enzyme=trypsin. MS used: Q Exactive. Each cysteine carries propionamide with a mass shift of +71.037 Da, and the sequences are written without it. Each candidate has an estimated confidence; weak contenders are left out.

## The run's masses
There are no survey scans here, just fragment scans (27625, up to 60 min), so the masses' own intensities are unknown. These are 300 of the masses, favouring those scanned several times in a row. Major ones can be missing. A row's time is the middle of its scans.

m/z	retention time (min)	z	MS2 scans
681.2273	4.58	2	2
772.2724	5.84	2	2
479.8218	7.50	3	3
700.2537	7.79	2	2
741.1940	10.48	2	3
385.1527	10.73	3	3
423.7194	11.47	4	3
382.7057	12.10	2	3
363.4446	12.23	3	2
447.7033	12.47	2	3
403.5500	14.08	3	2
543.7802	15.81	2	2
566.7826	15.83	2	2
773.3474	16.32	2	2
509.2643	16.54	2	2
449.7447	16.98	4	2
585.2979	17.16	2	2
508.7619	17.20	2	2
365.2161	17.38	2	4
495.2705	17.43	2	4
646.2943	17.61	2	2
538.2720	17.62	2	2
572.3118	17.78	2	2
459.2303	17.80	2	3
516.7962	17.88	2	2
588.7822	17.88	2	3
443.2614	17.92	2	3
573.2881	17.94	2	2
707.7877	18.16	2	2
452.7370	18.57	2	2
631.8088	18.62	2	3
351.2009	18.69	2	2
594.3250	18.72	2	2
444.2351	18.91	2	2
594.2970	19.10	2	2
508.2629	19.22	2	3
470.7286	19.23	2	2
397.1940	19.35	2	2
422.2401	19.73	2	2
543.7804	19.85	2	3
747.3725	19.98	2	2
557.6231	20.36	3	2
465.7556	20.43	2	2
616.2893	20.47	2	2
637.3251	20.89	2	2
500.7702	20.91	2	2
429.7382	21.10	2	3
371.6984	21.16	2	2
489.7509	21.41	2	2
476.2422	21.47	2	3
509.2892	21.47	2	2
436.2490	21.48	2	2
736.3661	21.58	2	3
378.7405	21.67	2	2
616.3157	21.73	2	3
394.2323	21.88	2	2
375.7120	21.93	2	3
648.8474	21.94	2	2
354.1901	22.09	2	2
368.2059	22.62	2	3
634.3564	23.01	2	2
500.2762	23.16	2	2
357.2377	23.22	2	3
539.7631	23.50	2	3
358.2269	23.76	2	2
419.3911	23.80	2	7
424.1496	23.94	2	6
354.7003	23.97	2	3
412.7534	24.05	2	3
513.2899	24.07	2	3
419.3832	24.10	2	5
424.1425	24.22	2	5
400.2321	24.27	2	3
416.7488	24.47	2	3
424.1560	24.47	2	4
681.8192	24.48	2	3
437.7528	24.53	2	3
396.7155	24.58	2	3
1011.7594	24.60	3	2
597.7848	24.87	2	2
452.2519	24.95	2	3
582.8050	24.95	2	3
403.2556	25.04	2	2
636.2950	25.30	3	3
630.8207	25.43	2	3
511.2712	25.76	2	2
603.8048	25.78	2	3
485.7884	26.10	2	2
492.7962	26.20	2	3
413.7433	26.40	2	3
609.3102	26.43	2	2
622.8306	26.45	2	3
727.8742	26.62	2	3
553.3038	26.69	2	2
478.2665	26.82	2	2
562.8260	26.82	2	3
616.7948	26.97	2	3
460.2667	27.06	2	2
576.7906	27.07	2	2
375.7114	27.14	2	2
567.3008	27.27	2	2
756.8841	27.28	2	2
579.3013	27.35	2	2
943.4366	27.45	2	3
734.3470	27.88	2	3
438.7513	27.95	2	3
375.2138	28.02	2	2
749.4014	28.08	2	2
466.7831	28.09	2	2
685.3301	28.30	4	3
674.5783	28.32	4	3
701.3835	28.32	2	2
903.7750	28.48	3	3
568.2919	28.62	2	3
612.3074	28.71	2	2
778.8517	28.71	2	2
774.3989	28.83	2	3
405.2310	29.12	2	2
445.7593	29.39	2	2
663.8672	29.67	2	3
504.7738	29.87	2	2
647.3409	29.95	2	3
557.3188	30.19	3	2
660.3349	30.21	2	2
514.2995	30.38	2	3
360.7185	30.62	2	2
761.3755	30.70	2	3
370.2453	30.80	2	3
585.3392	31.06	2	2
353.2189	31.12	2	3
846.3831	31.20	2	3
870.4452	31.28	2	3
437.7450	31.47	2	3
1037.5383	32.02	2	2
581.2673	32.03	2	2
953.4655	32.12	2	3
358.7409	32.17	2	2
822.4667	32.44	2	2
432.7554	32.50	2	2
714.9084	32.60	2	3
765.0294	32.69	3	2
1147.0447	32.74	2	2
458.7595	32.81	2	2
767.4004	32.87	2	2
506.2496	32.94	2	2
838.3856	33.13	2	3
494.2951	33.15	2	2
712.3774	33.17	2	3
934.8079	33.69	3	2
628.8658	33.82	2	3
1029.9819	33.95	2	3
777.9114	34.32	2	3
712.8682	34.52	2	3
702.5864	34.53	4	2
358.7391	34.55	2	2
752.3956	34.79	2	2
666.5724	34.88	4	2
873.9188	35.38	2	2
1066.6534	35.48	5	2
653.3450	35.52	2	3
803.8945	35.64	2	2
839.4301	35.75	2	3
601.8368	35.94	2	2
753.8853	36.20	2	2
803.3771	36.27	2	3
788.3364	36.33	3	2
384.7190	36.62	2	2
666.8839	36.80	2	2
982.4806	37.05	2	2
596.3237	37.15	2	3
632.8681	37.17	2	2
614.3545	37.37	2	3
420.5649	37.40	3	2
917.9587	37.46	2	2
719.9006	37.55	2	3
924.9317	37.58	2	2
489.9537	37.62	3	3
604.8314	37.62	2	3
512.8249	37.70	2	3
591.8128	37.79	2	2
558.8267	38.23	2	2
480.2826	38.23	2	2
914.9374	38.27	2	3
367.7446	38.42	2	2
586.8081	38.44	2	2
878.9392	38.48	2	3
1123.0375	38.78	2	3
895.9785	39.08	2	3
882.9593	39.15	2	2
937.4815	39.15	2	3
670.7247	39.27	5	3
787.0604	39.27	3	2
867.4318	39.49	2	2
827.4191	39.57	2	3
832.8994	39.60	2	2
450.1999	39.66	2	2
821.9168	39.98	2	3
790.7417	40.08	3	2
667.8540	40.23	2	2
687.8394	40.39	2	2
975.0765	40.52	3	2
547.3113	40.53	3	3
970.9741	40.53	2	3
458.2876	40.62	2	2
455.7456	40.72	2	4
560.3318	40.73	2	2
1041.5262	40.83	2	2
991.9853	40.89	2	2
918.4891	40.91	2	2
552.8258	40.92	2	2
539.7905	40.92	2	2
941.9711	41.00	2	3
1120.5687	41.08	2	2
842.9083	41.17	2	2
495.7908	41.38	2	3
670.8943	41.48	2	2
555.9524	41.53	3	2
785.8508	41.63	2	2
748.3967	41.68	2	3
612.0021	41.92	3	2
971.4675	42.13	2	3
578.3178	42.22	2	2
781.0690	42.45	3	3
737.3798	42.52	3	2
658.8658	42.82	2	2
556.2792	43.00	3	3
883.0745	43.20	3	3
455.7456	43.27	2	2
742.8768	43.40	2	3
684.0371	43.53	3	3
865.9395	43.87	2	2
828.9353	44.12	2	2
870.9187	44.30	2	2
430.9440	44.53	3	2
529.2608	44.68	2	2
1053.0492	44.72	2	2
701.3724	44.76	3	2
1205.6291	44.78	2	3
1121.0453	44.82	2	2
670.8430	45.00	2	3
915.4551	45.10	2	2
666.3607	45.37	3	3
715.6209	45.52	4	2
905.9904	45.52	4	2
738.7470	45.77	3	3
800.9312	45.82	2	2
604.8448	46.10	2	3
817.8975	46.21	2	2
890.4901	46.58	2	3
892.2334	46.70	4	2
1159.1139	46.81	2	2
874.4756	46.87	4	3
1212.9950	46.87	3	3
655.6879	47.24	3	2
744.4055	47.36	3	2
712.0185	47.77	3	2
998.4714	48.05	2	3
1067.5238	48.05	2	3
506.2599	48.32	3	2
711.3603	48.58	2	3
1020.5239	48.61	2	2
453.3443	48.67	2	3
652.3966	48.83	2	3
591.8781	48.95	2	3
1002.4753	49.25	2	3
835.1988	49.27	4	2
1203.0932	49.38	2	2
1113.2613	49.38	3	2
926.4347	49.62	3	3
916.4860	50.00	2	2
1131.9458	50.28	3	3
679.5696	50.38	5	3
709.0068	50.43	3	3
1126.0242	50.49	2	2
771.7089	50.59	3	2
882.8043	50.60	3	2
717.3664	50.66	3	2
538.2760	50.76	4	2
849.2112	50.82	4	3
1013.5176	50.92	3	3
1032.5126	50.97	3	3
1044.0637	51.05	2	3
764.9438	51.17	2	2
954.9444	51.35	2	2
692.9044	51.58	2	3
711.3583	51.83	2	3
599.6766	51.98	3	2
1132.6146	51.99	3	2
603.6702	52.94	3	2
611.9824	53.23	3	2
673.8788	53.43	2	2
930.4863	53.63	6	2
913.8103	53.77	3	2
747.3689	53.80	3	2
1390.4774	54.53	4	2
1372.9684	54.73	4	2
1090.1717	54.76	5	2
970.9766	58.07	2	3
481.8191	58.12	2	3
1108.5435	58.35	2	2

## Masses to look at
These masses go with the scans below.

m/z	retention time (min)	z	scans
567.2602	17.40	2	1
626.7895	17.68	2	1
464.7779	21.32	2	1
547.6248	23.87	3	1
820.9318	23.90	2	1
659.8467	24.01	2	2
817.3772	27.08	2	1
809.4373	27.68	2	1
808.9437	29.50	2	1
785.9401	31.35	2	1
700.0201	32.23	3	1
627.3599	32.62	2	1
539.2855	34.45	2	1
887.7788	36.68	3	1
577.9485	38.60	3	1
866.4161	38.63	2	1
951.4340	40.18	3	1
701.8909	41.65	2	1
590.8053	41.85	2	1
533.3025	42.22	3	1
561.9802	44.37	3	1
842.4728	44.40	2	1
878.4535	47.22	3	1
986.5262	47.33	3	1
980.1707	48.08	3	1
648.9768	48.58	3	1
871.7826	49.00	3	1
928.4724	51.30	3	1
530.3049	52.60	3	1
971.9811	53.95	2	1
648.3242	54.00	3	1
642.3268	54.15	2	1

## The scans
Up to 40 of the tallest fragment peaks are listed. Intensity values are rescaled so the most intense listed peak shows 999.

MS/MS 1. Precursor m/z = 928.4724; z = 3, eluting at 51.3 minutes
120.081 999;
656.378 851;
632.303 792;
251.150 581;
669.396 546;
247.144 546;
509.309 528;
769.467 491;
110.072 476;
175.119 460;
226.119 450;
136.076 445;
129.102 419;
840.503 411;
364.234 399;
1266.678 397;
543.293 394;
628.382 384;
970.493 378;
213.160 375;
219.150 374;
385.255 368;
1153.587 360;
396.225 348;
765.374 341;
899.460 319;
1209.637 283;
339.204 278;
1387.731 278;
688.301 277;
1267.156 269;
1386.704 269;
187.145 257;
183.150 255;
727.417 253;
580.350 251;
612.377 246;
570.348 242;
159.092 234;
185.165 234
Proposed peptides:
#1 LTIHQQDAMTVNFAELAEEAGQPLR at M+1	55%
Peak labels: immonium H (110.07); immonium F (120.08); y1 (175.12); a2 (187.15); QPL internal (339.20); y3 (385.26); GQPL internal (396.23); y8 (899.46); y9 (970.49)

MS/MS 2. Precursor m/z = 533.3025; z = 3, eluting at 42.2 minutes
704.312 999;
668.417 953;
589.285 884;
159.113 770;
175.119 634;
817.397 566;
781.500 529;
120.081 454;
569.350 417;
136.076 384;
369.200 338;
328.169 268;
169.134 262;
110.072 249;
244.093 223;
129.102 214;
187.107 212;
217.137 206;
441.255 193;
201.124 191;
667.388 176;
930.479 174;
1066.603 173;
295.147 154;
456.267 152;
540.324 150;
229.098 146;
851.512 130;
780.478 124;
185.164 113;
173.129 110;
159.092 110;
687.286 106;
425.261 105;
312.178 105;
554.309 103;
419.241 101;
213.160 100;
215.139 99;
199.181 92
Proposed peptides:
#1 KPMVLVILDGYGHR	99%
Peak labels: immonium H (110.07); immonium Y (136.08); y1 (175.12); VL-CO internal (185.16); VL internal (213.16); y5++ (295.15); y2 (312.18); PMV internal (328.17); y3 (369.20); PMVL internal (441.26); b4 (456.27); PMVLV internal (540.32); b5 (569.35); y5 (589.29); b6 (668.42); y6-NH3 (687.29); y6 (704.31); b7 (781.50); y7 (817.40); y8 (930.48)

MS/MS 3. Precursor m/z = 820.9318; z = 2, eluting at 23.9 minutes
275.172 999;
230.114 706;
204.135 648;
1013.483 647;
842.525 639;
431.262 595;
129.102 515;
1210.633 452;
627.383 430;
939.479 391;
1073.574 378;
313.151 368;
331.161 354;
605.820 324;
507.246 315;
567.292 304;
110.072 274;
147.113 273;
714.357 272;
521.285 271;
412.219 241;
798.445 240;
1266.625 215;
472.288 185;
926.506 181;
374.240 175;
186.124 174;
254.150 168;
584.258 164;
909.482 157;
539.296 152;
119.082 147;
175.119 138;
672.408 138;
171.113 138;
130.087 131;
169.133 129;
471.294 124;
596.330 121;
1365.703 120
Proposed peptides:
#1 TQTVHFQGNPVGVAGK at M+1	99%
Peak labels: immonium H (110.07); y1-H2O (129.10); y1-NH3 (130.09); y1 (147.11); VA internal (171.11); y2-H2O (186.12); y2 (204.14); b2 (230.11); PVG internal (254.15); y3 (275.17); b3-H2O (313.15); b3 (331.16); y4 (374.24); b4-H2O (412.22); y5 (431.26); b9++ (507.25); a5 (539.30); b5 (567.29); y12++ (605.82); y7 (627.38); b6 (714.36); y9 (798.45); y10-NH3 (909.48); y10 (926.51); b9 (1013.48); y11 (1073.57); y12 (1210.63); b12 (1266.63); b13 (1365.70)

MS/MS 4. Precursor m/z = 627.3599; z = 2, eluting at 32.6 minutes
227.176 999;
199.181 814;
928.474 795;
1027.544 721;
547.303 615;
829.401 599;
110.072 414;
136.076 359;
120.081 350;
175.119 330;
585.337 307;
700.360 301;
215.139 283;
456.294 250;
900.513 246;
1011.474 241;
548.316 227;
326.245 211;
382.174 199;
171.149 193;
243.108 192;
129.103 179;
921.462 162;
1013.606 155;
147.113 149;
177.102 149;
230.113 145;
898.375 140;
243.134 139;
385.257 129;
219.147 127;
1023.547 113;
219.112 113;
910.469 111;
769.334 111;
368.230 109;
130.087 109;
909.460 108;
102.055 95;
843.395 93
Proposed peptides:
#1 ILVVEDEAPIR	99%
Peak labels: immonium E (102.06); y1 (175.12); a2 (199.18); b2 (227.18); b3 (326.25); y3-NH3 (368.23); y3 (385.26); y4 (456.29); y5 (585.34); y6 (700.36); y7 (829.40); y8-H2O (910.47); y8 (928.47); y9 (1027.54)

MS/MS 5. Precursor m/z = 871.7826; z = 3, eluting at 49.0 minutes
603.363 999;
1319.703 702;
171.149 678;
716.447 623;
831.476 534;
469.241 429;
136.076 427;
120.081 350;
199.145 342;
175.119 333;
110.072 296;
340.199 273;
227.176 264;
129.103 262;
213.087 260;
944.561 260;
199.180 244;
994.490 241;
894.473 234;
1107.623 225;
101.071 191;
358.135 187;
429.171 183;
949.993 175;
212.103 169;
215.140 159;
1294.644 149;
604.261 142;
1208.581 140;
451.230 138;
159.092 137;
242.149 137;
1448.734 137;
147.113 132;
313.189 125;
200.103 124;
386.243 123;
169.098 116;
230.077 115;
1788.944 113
Proposed peptides:
#1 VVNDQAAQPNKEPDYLDIPAFLR	99%
Peak labels: immonium Q (101.07); immonium F (120.08); immonium Y (136.08); PA internal (169.10); a2 (171.15); y1 (175.12); b2 (199.15); QA internal (200.10); PN internal (212.10); PD internal (213.09); ND internal (230.08); b3 (313.19); PNK internal (340.20); NDQ internal (358.14); NDQA internal (429.17); PNKE internal (469.24); y5 (603.36); PDYLD internal (604.26); y6 (716.45); y7 (831.48); y15++ (894.47); y8 (944.56); y16-NH3++ (949.99); y9 (1107.62); b12 (1294.64); y11 (1319.70); y12 (1448.73)

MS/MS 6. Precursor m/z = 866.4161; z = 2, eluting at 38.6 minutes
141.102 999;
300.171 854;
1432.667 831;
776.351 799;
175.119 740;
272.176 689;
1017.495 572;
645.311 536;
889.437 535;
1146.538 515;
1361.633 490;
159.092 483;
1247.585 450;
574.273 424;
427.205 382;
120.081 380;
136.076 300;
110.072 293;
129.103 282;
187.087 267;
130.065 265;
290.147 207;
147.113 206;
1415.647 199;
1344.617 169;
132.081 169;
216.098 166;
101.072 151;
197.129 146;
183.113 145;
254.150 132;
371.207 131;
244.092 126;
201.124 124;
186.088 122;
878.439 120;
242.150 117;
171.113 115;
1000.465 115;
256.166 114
Proposed peptides:
#1 LWANTEQIMAFHDR	99%
Peak labels: immonium Q (101.07); immonium H (110.07); immonium F (120.08); immonium W (159.09); y1 (175.12); AN internal (186.09); NT internal (216.10); QI internal (242.15); a2 (272.18); y2 (290.15); b2 (300.17); b3 (371.21); y3 (427.21); y4 (574.27); y5 (645.31); y6 (776.35); y7 (889.44); y8-NH3 (1000.47); y8 (1017.50); y9 (1146.54); y10 (1247.59); y11 (1361.63); y12-NH3 (1415.65); y12 (1432.67)

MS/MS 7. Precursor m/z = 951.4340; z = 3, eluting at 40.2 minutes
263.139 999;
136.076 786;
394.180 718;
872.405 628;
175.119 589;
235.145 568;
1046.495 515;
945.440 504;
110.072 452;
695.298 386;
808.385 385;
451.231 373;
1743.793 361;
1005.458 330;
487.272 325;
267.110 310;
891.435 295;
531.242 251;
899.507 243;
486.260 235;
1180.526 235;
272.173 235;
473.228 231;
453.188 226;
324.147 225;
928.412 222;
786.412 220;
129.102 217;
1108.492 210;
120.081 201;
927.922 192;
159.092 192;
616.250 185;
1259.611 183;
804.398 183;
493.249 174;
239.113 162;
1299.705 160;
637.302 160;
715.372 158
Proposed peptides:
#1 VYMVYWHEPQSGDNVTHIEDFER at M+1	99%
Peak labels: immonium H (110.07); immonium F (120.08); immonium Y (136.08); immonium W (159.09); y1 (175.12); a2 (235.15); TH internal (239.11); b2 (263.14); HE internal (267.11); WH internal (324.15); b3 (394.18); y3 (451.23); WHE internal (453.19); y7++ (473.23); b4 (493.25); YWHE internal (616.25); y5 (695.30); y6 (808.39); y15++ (872.41); y16-H2O++ (927.92); y7-NH3 (928.41); y7 (945.44); y17++ (1005.46); y8 (1046.50); b8 (1108.49); y10 (1259.61); y15 (1743.79)

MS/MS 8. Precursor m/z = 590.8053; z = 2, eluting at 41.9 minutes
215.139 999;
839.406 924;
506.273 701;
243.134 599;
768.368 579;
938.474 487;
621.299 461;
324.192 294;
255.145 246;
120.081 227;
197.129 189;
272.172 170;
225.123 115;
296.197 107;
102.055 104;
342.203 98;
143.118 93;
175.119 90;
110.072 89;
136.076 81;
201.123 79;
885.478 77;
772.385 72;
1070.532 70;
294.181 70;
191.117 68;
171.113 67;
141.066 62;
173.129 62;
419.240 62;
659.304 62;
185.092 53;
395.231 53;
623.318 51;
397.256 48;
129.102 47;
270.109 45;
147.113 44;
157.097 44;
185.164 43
Proposed peptides:
#1 ELVAFDSFPR	99%
Peak labels: a1 (102.06); immonium F (120.08); VA-CO internal (143.12); VA internal (171.11); y1 (175.12); a2 (215.14); b2-H2O (225.12); b2 (243.13); y2-NH3 (255.15); y2 (272.17); b3-H2O (324.19); b3 (342.20); b4-H2O (395.23); y3 (419.24); y4 (506.27); y5 (621.30); y6 (768.37); y7 (839.41); y8 (938.47)

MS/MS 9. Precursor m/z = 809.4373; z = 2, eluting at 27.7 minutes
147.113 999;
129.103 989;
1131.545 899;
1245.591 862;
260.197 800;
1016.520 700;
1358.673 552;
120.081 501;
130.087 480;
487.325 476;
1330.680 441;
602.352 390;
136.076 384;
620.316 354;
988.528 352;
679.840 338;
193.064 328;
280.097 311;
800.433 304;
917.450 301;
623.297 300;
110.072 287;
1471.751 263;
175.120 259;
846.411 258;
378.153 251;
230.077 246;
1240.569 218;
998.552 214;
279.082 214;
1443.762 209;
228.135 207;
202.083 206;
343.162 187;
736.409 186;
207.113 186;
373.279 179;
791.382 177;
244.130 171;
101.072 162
Proposed peptides:
#1 FSTQRPEAVN[Deamidated]NLLK	98%
Peak labels: immonium Q (101.07); immonium F (120.08); y1-H2O (129.10); y1-NH3 (130.09); y1 (147.11); N[Deamidated]N-CO internal (202.08); a2 (207.11); NL internal (228.14); N[Deamidated]N internal (230.08); y2 (260.20); N[Deamidated]NL internal (343.16); y3 (373.28); y4 (487.33); y5 (602.35); b5 (620.32); b11++ (623.30); b12++ (679.84); prec-H2O++ (800.43); b7 (846.41); b8 (917.45); a9 (988.53); y9 (998.55); b9 (1016.52); b10 (1131.55); b11 (1245.59); a12 (1330.68); b12 (1358.67); a13 (1443.76); b13 (1471.75)

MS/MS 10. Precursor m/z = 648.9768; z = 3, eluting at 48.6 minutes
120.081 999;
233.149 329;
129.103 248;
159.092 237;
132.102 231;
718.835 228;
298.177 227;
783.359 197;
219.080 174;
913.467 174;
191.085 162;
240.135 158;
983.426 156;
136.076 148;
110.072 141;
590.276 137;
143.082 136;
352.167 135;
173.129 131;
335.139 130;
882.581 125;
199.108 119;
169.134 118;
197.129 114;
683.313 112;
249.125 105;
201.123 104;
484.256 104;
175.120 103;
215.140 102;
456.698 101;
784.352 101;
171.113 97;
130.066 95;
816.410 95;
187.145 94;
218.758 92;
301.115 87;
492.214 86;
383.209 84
Proposed peptides:
#1 SMEKPSDHAPVWAEFTL	99%
Peak labels: immonium H (110.07); immonium F (120.08); y1 (132.10); immonium W (159.09); PV-CO internal (169.13); a2 (191.09); PV internal (197.13); y2-H2O (215.14); b2 (219.08); y2 (233.15); FT internal (249.13); PVW internal (383.21); b8++ (456.70); b9++ (492.21); b11++ (590.28); b12++ (683.31); b13++ (718.84); b14++ (783.36); b9 (983.43)

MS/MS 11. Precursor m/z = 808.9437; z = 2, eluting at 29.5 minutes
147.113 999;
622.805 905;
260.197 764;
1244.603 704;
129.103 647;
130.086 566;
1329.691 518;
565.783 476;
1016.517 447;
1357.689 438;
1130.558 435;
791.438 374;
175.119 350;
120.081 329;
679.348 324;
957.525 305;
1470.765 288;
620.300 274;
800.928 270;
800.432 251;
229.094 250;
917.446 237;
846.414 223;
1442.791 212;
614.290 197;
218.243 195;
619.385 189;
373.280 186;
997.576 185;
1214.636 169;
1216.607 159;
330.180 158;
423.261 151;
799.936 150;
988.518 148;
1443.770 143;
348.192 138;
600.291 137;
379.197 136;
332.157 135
Relative to scan 9, the neutral mass is about 0.99 Da lighter. The peaks in common include that scan's b7, b8, b9, y1, y2 and y3. Shifted by that mass, divided by the ion's charge: that scan's b10 to 1130.56, b11 to 1244.60, b11++ to 622.81, b12 to 1357.69, b12++ to 679.35.
Proposed peptides:
#1 FSTQRPEAVNNLLK	99%
Peak labels: immonium F (120.08); y1-H2O (129.10); y1-NH3 (130.09); y1 (147.11); NN internal (229.09); y2 (260.20); y3 (373.28); b10++ (565.78); b11-NH3++ (614.29); b11++ (622.81); b12++ (679.35); prec-H2O++ (799.94); prec-NH3++ (800.43); prec-NH3++ isotope (800.93); b7 (846.41); b8 (917.45); a9 (988.52); y9 (997.58); b9 (1016.52); b10 (1130.56); a11 (1216.61); b11 (1244.60); a12 (1329.69); b12 (1357.69); b13 (1470.77)

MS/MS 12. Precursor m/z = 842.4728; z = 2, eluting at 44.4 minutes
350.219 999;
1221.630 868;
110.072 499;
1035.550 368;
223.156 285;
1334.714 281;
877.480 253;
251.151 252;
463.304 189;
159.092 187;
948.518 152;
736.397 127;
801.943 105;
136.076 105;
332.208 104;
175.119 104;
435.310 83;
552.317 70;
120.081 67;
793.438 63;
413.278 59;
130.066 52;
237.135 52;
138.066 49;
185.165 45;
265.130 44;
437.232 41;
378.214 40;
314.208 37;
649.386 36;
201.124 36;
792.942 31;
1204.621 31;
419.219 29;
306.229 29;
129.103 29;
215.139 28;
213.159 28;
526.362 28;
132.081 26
Proposed peptides:
#1 LVHIWSAPVEYLTR	90%
Peak labels: immonium H (110.07); immonium Y (136.08); immonium W (159.09); y1 (175.12); a2 (185.17); b2 (213.16); LT internal (215.14); HI-CO internal (223.16); VH internal (237.14); HI internal (251.15); b3-H2O (332.21); b3 (350.22); a4 (435.31); HIW internal (437.23); b4 (463.30); y4 (552.32); b5 (649.39); y12++ (736.40); y7 (877.48); y8 (948.52); y9 (1035.55); y10 (1221.63); y11 (1334.71)

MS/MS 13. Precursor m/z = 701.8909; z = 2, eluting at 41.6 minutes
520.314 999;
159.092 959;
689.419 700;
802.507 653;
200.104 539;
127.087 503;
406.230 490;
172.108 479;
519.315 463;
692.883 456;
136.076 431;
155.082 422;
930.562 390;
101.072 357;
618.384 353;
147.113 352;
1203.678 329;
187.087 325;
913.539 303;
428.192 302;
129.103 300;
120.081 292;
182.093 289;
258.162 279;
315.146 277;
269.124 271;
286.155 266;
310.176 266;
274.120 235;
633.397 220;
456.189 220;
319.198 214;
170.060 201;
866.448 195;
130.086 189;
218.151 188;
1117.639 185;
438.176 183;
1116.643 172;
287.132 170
Proposed peptides:
#1 QASWQLAVLSTAK	99%
Peak labels: a1 (101.07); y1-H2O (129.10); y1-NH3 (130.09); y1 (147.11); immonium W (159.09); a2 (172.11); b2-H2O (182.09); b2 (200.10); y2 (218.15); b3-H2O (269.12); SW internal (274.12); b3 (287.13); WQ internal (315.15); y3 (319.20); y4 (406.23); b4-NH3 (456.19); y5 (519.32); y6 (618.38); y7 (689.42); prec-H2O++ (692.88); y8 (802.51); b8-H2O (866.45); y9-NH3 (913.54); y9 (930.56); y10 (1116.64); y10 isotope (1117.64); y11 (1203.68)

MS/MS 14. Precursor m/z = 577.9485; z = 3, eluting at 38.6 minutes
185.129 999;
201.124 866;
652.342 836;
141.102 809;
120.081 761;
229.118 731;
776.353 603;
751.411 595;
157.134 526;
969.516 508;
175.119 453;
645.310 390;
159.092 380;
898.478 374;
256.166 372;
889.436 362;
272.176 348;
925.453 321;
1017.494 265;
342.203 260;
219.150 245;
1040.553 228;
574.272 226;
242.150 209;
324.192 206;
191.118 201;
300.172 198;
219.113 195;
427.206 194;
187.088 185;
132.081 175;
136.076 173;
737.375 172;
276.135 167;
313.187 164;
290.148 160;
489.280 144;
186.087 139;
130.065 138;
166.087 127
Same neutral mass as scan 6, in a different charge state and at about the same time. The peaks in common include scan 6's y1, y2, y3, y4, y5, y6, y7 and y8.
Proposed peptides:
#1 LWANTEQIMAFHDR	99%
Peak labels: immonium F (120.08); immonium W (159.09); y1 (175.12); a2 (272.18); y2 (290.15); b2 (300.17); y3 (427.21); y4 (574.27); y5 (645.31); y6 (776.35); y7 (889.44); y8 (1017.49)

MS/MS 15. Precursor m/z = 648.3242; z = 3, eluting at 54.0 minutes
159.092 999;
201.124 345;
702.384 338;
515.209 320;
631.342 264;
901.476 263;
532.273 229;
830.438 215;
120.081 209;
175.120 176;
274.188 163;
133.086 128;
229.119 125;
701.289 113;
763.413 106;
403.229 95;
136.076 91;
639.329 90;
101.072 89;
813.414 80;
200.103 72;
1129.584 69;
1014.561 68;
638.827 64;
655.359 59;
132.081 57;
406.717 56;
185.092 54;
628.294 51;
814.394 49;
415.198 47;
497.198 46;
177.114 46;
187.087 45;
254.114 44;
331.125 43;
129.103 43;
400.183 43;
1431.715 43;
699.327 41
Proposed peptides:
#1 DIWPSSQDIAQAVEEVR	99%
Peak labels: immonium Q (101.07); immonium W (159.09); y1 (175.12); PS internal (185.09); AQ internal (200.10); a2 (201.12); b2 (229.12); y2 (274.19); SQD internal (331.13); PSSQ internal (400.18); y3 (403.23); y7-H2O++ (406.72); b3 (415.20); PSSQD internal (515.21); y4 (532.27); PSSQDI internal (628.29); y5 (631.34); y6 (702.38); y7-NH3 (813.41); y7 (830.44); y8 (901.48); y9 (1014.56); y10 (1129.58); y13 (1431.72)

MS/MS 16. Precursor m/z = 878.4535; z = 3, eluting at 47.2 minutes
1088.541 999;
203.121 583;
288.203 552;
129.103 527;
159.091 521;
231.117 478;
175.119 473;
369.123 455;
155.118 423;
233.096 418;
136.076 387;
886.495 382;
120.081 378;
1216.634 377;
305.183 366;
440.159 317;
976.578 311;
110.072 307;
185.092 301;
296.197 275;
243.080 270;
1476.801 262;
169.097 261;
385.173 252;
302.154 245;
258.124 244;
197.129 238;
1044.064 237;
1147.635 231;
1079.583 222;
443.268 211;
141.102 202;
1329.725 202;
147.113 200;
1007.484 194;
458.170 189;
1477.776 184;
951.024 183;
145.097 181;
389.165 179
Proposed peptides:
#1 EMGSAASVEPVVFIKPETALCDIR	90%
Peak labels: immonium F (120.08); y1 (175.12); a2 (233.10); b2-H2O (243.08); y2 (288.20); PVV internal (296.20); PVVF internal (443.27); b5-H2O (458.17); y15++ (886.50); y16++ (951.02); y18++ (1044.06); y19++ (1079.58); y9 (1088.54); y10 (1216.63); y11 (1329.73); y12 (1476.80)

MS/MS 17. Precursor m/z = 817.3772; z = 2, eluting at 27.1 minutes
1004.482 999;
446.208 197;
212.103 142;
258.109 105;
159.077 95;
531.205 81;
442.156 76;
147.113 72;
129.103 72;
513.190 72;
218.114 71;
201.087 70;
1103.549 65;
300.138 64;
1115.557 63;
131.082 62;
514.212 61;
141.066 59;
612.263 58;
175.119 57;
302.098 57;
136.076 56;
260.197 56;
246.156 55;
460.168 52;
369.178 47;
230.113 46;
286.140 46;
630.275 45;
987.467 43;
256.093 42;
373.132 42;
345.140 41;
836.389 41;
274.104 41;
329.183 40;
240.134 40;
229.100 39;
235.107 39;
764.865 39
Proposed peptides:
#1 GTDADAVPAGGEAFEAR	99%
Peak labels: a2 (131.08); b2-H2O (141.07); b2 (159.08); y1 (175.12); EA internal (201.09); y2 (246.16); b3-H2O (256.09); ADA internal (258.11); b3 (274.10); DAV internal (286.14); DAD internal (302.10); b4 (345.14); b5-H2O (442.16); b5 (460.17); b6-H2O (513.19); b6 (531.21); b7-H2O (612.26); b7 (630.28); y8 (836.39); y10 (1004.48); y11 (1103.55)

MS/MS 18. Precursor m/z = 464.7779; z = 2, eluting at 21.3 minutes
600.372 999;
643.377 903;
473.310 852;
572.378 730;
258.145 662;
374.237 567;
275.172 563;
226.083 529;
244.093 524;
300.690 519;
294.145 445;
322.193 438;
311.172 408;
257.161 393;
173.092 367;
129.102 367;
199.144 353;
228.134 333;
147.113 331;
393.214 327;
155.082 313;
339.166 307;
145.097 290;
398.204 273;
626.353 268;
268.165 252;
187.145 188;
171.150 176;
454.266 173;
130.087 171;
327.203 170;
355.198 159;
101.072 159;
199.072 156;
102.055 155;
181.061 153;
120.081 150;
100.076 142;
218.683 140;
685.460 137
Proposed peptides:
#1 ENIVVVQK	99%
Peak labels: immonium Q (101.07); a1 (102.06); y1-H2O (129.10); y1-NH3 (130.09); y1 (147.11); b2-H2O (226.08); b2 (244.09); y2-H2O (257.16); y2-NH3 (258.15); y2 (275.17); NIV internal (327.20); b3-H2O (339.17); y3 (374.24); y4 (473.31); y5 (572.38); y6 (685.46)

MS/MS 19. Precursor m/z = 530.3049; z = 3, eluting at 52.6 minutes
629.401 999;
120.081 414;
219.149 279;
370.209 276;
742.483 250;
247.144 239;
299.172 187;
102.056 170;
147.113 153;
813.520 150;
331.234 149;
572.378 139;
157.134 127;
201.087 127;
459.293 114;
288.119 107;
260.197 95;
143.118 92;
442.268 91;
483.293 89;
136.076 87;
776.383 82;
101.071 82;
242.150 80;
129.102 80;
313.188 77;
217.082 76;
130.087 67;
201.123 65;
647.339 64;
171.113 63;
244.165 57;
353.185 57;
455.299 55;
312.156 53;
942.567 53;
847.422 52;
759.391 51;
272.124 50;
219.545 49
Proposed peptides:
#1 VFLSEAEAIGLQALK	99%
Peak labels: immonium Q (101.07); immonium E (102.06); immonium F (120.08); y1-H2O (129.10); y1-NH3 (130.09); IG-CO internal (143.12); y1 (147.11); IG internal (171.11); EA internal (201.09); LS internal (201.12); SE internal (217.08); a2 (219.15); LQ internal (242.15); b2 (247.14); y2 (260.20); AEA internal (272.12); SEA internal (288.12); GLQ internal (299.17); LQA internal (313.19); y3 (331.23); GLQA internal (370.21); y4-NH3 (442.27); y4 (459.29); y5 (572.38); y6 (629.40); b6 (647.34); y7 (742.48); b7 (776.38); y8 (813.52); b8 (847.42); y9 (942.57)

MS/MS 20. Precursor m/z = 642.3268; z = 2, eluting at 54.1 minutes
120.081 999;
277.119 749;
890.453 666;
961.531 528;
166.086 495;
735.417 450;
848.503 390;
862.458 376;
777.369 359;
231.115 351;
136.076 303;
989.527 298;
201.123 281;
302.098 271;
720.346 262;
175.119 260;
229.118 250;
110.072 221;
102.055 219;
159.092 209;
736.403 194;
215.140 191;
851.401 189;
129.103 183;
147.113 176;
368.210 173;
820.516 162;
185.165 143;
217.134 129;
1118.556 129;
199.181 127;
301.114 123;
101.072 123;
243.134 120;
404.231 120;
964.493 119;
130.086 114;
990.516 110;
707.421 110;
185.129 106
Proposed peptides:
#1 GRPFFDGLVEF	99%
Peak labels: immonium E (102.06); immonium F (120.08); y1 (166.09); y2-H2O (277.12); b6 (720.35); b7 (777.37); a8 (862.46); b8 (890.45); a9 (961.53); b9 (989.53); b10 (1118.56)

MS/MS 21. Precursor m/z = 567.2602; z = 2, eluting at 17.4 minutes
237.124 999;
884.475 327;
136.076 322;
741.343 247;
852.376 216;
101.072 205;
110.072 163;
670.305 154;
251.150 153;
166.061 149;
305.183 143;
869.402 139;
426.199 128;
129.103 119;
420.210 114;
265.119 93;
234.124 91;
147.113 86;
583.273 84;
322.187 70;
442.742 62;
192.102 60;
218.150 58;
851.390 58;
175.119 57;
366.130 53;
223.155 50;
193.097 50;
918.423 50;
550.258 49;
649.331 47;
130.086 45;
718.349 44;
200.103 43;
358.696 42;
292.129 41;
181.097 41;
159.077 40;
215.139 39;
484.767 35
Proposed peptides:
#1 TYQASYDSAK	99%
Peak labels: immonium Q (101.07); y1-H2O (129.10); y1-NH3 (130.09); immonium Y (136.08); y1 (147.11); AS internal (159.08); QA internal (200.10); y2 (218.15); a2 (237.12); b2 (265.12); YQ internal (292.13); y3 (305.18); SYD internal (366.13); y4 (420.21); y8-H2O++ (426.20); y5 (583.27); y6 (670.31); y7 (741.34); y8-H2O (851.39); y8-NH3 (852.38); y8 (869.40)

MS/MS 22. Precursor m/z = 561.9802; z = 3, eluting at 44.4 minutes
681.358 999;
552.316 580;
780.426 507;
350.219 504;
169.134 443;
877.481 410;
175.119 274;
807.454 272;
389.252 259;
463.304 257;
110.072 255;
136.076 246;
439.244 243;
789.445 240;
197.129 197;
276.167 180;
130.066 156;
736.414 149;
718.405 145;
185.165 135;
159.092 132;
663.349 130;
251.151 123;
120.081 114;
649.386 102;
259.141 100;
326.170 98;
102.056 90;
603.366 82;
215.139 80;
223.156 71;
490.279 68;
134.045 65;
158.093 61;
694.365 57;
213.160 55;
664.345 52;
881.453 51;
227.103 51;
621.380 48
Same neutral mass as scan 12, at another charge and at about the same time. Shared peaks include scan 12's b2, b3, b4, b5, y1, y4 and y7.
Proposed peptides:
#1 LVHIWSAPVEYLTR	99%
Peak labels: immonium E (102.06); immonium H (110.07); immonium Y (136.08); y1-NH3 (158.09); immonium W (159.09); PV-CO internal (169.13); y1 (175.12); a2 (185.17); PV internal (197.13); b2 (213.16); LT internal (215.14); HI-CO internal (223.16); HI internal (251.15); y2-NH3 (259.14); y2 (276.17); PVE internal (326.17); b3 (350.22); y3 (389.25); y7++ (439.24); b4 (463.30); y4 (552.32); b5 (649.39); y5-H2O (663.35); y5 (681.36); b6-H2O (718.41); b6 (736.41); y6 (780.43); b7-H2O (789.45); b7 (807.45); y7 (877.48)

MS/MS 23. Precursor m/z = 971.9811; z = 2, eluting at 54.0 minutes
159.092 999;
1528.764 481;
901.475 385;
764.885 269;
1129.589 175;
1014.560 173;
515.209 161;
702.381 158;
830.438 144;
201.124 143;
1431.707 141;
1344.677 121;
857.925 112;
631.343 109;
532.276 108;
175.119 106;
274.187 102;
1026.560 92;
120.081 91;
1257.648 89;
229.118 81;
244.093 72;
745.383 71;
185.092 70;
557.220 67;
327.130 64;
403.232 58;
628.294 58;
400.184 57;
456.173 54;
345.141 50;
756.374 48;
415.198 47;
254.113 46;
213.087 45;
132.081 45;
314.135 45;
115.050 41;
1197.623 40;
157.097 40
Same neutral mass as scan 15, at another charge and at about the same time. The peaks in common include scan 15's y4, y5, y6, y7, y8, y9, y10 and y13.
Proposed peptides:
#1 DIWPSSQDIAQAVEEVR	99%
Peak labels: PS-CO internal (157.10); immonium W (159.09); y1 (175.12); PS internal (185.09); a2 (201.12); b2 (229.12); QD internal (244.09); y2 (274.19); PSSQ internal (400.18); y3 (403.23); b3 (415.20); PSSQD internal (515.21); y4 (532.28); PSSQDI internal (628.29); y5 (631.34); y6 (702.38); y14-NH3++ (756.37); y14++ (764.89); y7 (830.44); y15++ (857.93); y8 (901.48); y9 (1014.56); y10 (1129.59); y11 (1257.65); y12 (1344.68); y13 (1431.71); y14 (1528.76)

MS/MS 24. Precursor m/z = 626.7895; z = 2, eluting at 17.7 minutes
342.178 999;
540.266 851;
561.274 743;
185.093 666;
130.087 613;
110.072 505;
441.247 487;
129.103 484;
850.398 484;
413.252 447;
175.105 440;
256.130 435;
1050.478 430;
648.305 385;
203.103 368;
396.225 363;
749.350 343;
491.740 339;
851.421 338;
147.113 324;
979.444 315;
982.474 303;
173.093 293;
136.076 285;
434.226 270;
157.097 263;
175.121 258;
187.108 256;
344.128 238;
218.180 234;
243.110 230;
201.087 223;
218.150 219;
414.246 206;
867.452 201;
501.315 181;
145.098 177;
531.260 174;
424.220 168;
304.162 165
Proposed peptides:
#1 TTAETTSPMDAK	99%
Peak labels: y1-H2O (129.10); y1-NH3 (130.09); y1 (147.11); b2-H2O (185.09); b2 (203.10); y2 (218.15); b3-H2O (256.13); PMD internal (344.13); y5 (561.27); y6 (648.31); y7 (749.35); y8 (850.40); y9 (979.44); y10 (1050.48)

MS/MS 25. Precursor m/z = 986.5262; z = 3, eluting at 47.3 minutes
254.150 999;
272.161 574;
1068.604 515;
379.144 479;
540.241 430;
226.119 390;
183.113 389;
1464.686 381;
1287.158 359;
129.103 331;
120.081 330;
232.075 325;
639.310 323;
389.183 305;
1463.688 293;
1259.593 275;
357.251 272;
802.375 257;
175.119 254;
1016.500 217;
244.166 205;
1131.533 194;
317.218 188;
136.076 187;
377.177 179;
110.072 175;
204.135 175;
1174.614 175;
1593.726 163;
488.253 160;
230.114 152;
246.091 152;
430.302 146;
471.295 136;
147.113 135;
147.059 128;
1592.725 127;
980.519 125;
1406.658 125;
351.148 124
Proposed peptides:
#1 LSALPQYVQGDAWANFKPGEQQVILGK	90%
Peak labels: immonium F (120.08); y1-H2O (129.10); immonium Y (136.08); y1 (147.11); b2-H2O (183.11); y2 (204.14); PQ internal (226.12); a3 (244.17); b3-H2O (254.15); b3 (272.16); y3 (317.22); PQY internal (389.18); y4 (430.30); PQYV internal (488.25); prec-H2O+++ (980.52); y10 (1068.60); y21++ (1174.61); y23++ (1287.16)
Likely also present: CGFEGFQDTLYVYSDR, charge 2, m/z 985.94; its peaks: y1 (175.12); b2 (232.08); y3 (377.18); b3 (379.14); y4 (540.24); y5 (639.31); y6 (802.38); y8 (1016.50); y9 (1131.53); y10 (1259.59); y11 (1406.66); y12 (1463.69); y13 (1592.73)

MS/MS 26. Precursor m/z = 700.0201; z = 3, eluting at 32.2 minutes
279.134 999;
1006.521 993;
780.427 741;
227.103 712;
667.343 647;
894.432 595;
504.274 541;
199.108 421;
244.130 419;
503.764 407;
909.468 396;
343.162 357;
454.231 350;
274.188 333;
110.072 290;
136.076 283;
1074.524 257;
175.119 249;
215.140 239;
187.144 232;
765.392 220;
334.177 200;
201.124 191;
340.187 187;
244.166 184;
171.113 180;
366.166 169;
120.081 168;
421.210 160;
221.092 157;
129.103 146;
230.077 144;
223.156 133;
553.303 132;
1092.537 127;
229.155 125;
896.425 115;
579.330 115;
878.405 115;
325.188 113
Proposed peptides:
#1 ITLNHGEEPTPELYTEVR	99%
Peak labels: immonium H (110.07); immonium Y (136.08); PT-CO internal (171.11); y1 (175.12); a2 (187.14); PT internal (199.11); b2 (215.14); EP internal (227.10); y4-NH3++ (244.13); y2 (274.19); y5++ (334.18); PEL internal (340.19); y8++ (503.76); y4 (504.27); b5 (579.33); y5 (667.34); b7 (765.39); y6 (780.43); b8 (894.43); y7 (909.47); y8 (1006.52); b10-H2O (1074.52); b10 (1092.54)

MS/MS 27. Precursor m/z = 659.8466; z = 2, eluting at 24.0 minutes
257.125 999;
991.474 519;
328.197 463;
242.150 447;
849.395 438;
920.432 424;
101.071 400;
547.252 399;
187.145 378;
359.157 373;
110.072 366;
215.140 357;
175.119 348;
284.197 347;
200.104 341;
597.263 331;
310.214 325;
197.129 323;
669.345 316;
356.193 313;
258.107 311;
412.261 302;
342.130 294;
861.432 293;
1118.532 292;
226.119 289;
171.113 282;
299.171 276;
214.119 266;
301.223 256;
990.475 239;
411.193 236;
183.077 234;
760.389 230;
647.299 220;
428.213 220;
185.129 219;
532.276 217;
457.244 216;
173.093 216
Proposed peptides:
#1 LTLAATAENDTAK	90%
Peak labels: a2 (187.15); b2-H2O (197.13); b2 (215.14); b3-H2O (310.21); y8 (849.40); y9 (920.43); y10 (991.47)

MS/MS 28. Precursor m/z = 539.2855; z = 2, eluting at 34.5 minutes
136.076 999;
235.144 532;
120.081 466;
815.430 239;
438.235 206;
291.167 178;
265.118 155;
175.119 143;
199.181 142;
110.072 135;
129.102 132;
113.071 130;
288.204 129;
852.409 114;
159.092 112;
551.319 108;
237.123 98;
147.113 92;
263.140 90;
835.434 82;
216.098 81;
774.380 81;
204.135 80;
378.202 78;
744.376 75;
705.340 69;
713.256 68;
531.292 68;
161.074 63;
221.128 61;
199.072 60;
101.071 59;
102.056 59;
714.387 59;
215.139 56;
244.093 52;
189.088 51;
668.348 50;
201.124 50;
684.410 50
Proposed peptides:
#1 YVTYIFSGK	99%
Peak labels: immonium F (120.08); y1-H2O (129.10); immonium Y (136.08); y1 (147.11); VT internal (201.12); y2 (204.14); a2 (235.14); TY-CO internal (237.12); b2 (263.14); TY internal (265.12); y3 (291.17); TYI internal (378.20); y4 (438.24); y5 (551.32); y6 (714.39); y7 (815.43)

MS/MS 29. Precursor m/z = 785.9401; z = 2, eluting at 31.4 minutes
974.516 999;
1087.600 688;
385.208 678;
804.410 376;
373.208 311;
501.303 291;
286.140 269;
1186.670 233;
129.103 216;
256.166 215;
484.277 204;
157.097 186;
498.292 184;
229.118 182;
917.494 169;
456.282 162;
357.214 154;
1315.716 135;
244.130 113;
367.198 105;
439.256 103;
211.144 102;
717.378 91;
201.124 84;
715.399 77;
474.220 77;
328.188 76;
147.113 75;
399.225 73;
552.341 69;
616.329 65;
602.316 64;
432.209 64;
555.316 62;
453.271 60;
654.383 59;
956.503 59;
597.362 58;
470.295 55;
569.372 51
Proposed peptides:
#1 VGVEVLGISTDKPEK	99%
Peak labels: a2 (129.10); y1 (147.11); b2 (157.10); IS internal (201.12); VE internal (229.12); DK internal (244.13); b3 (256.17); GVE internal (286.14); VEV internal (328.19); a4 (357.21); b4-H2O (367.20); y3 (373.21); b4 (385.21); EVLG internal (399.23); STDK internal (432.21); a5 (456.28); b5 (484.28); y4 (501.30); b6 (597.36); y5 (616.33); b7 (654.38); y6 (717.38); y7 (804.41); y8 (917.49); y9-H2O (956.50); y9 (974.52); y10 (1087.60); y11 (1186.67); y12 (1315.72)

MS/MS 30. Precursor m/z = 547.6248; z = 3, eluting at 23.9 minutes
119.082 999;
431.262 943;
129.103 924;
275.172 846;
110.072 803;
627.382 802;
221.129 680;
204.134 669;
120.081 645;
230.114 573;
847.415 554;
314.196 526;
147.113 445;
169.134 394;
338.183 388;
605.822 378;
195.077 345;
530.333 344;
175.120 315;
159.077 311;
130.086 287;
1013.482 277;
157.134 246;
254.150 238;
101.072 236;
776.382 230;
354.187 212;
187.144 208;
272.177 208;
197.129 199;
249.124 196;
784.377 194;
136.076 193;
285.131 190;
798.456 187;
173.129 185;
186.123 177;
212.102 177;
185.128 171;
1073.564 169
Proposed peptides:
#1 TQTVHFQGNPVGVAGK at M+1	99%
Peak labels: immonium Q (101.07); immonium H (110.07); immonium F (120.08); y1-H2O (129.10); y1-NH3 (130.09); y1 (147.11); PV-CO internal (169.13); y2-H2O (186.12); PV internal (197.13); y2 (204.13); b2-H2O (212.10); b2 (230.11); PVG internal (254.15); y3 (275.17); y7++ (314.20); TVH internal (338.18); y5 (431.26); y6 (530.33); y12++ (605.82); y7 (627.38); y9 (798.46); b9 (1013.48)

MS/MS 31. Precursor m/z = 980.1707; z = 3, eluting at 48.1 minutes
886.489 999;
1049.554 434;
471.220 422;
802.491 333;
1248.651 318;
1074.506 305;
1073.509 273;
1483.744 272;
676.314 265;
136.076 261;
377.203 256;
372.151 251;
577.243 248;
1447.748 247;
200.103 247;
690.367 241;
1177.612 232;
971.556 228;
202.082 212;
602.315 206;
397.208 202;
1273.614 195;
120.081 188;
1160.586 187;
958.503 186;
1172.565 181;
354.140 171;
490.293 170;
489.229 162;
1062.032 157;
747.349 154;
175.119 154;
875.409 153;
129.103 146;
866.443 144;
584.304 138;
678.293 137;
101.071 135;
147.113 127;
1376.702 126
Proposed peptides:
#1 NSTSVIITPGYGMAVAQAQYPVAEITEK	99%
Peak labels: immonium Q (101.07); y1-H2O (129.10); immonium Y (136.08); y1 (147.11); AQ internal (200.10); b2 (202.08); b4-H2O (372.15); y3 (377.20); PVAE internal (397.21); b5-H2O (471.22); b5 (489.23); y4 (490.29); PGYGMA internal (577.24); b6-H2O (584.30); b6 (602.32); y6 (690.37); y16-NH3++ (866.44); y8 (886.49); y9 (1049.55); y20++ (1062.03); y10-NH3 (1160.59); y10 (1177.61); y11 (1248.65); y12 (1376.70); y13 (1447.75)

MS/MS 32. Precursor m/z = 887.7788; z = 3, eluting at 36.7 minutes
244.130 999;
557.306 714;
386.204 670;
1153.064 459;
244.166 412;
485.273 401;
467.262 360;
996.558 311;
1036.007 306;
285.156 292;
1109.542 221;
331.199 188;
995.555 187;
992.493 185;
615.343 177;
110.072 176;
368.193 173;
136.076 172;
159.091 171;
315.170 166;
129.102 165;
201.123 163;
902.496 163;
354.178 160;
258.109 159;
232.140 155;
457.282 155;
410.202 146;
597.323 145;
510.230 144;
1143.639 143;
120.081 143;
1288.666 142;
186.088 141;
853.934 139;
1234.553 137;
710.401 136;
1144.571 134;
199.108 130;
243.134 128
Proposed peptides:
#1 SGVISFSGGYHGMTHGALSVTGNLSPK	90%
Peak labels: immonium H (110.07); immonium F (120.08); y1-H2O (129.10); immonium Y (136.08); IS internal (201.12); b3 (244.13); y2 (244.17); GNL internal (285.16); NLS internal (315.17); y3 (331.20); TGNL internal (386.20); y6 (615.34); y17++ (853.93); y9 (902.50); y20++ (992.49); y21++ (1036.01); y12 (1143.64); y23++ (1153.06)

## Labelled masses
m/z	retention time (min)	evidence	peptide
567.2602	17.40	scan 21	TYQASYDSAK
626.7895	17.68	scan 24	TTAETTSPMDAK
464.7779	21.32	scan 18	ENIVVVQK
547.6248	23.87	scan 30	TQTVHFQGNPVGVAGK at M+1
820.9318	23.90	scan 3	TQTVHFQGNPVGVAGK at M+1
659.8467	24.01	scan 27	LTLAATAENDTAK
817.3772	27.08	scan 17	GTDADAVPAGGEAFEAR
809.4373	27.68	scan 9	FSTQRPEAVN[Deamidated]NLLK
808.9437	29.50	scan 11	FSTQRPEAVNNLLK
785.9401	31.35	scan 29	VGVEVLGISTDKPEK
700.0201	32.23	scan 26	ITLNHGEEPTPELYTEVR
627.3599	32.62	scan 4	ILVVEDEAPIR
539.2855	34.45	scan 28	YVTYIFSGK
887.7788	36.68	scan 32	SGVISFSGGYHGMTHGALSVTGNLSPK
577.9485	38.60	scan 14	LWANTEQIMAFHDR
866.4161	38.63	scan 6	LWANTEQIMAFHDR
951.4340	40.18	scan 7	VYMVYWHEPQSGDNVTHIEDFER at M+1
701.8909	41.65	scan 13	QASWQLAVLSTAK
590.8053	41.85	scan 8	ELVAFDSFPR
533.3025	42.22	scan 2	KPMVLVILDGYGHR
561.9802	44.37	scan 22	LVHIWSAPVEYLTR
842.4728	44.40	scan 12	LVHIWSAPVEYLTR
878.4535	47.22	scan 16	EMGSAASVEPVVFIKPETALCDIR
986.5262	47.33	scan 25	LSALPQYVQGDAWANFKPGEQQVILGK
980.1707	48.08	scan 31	NSTSVIITPGYGMAVAQAQYPVAEITEK
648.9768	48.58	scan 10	SMEKPSDHAPVWAEFTL
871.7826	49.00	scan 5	VVNDQAAQPNKEPDYLDIPAFLR
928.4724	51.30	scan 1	LTIHQQDAMTVNFAELAEEAGQPLR at M+1 (uncertain)
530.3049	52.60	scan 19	VFLSEAEAIGLQALK
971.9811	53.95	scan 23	DIWPSSQDIAQAVEEVR
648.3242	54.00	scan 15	DIWPSSQDIAQAVEEVR
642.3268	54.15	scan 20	GRPFFDGLVEF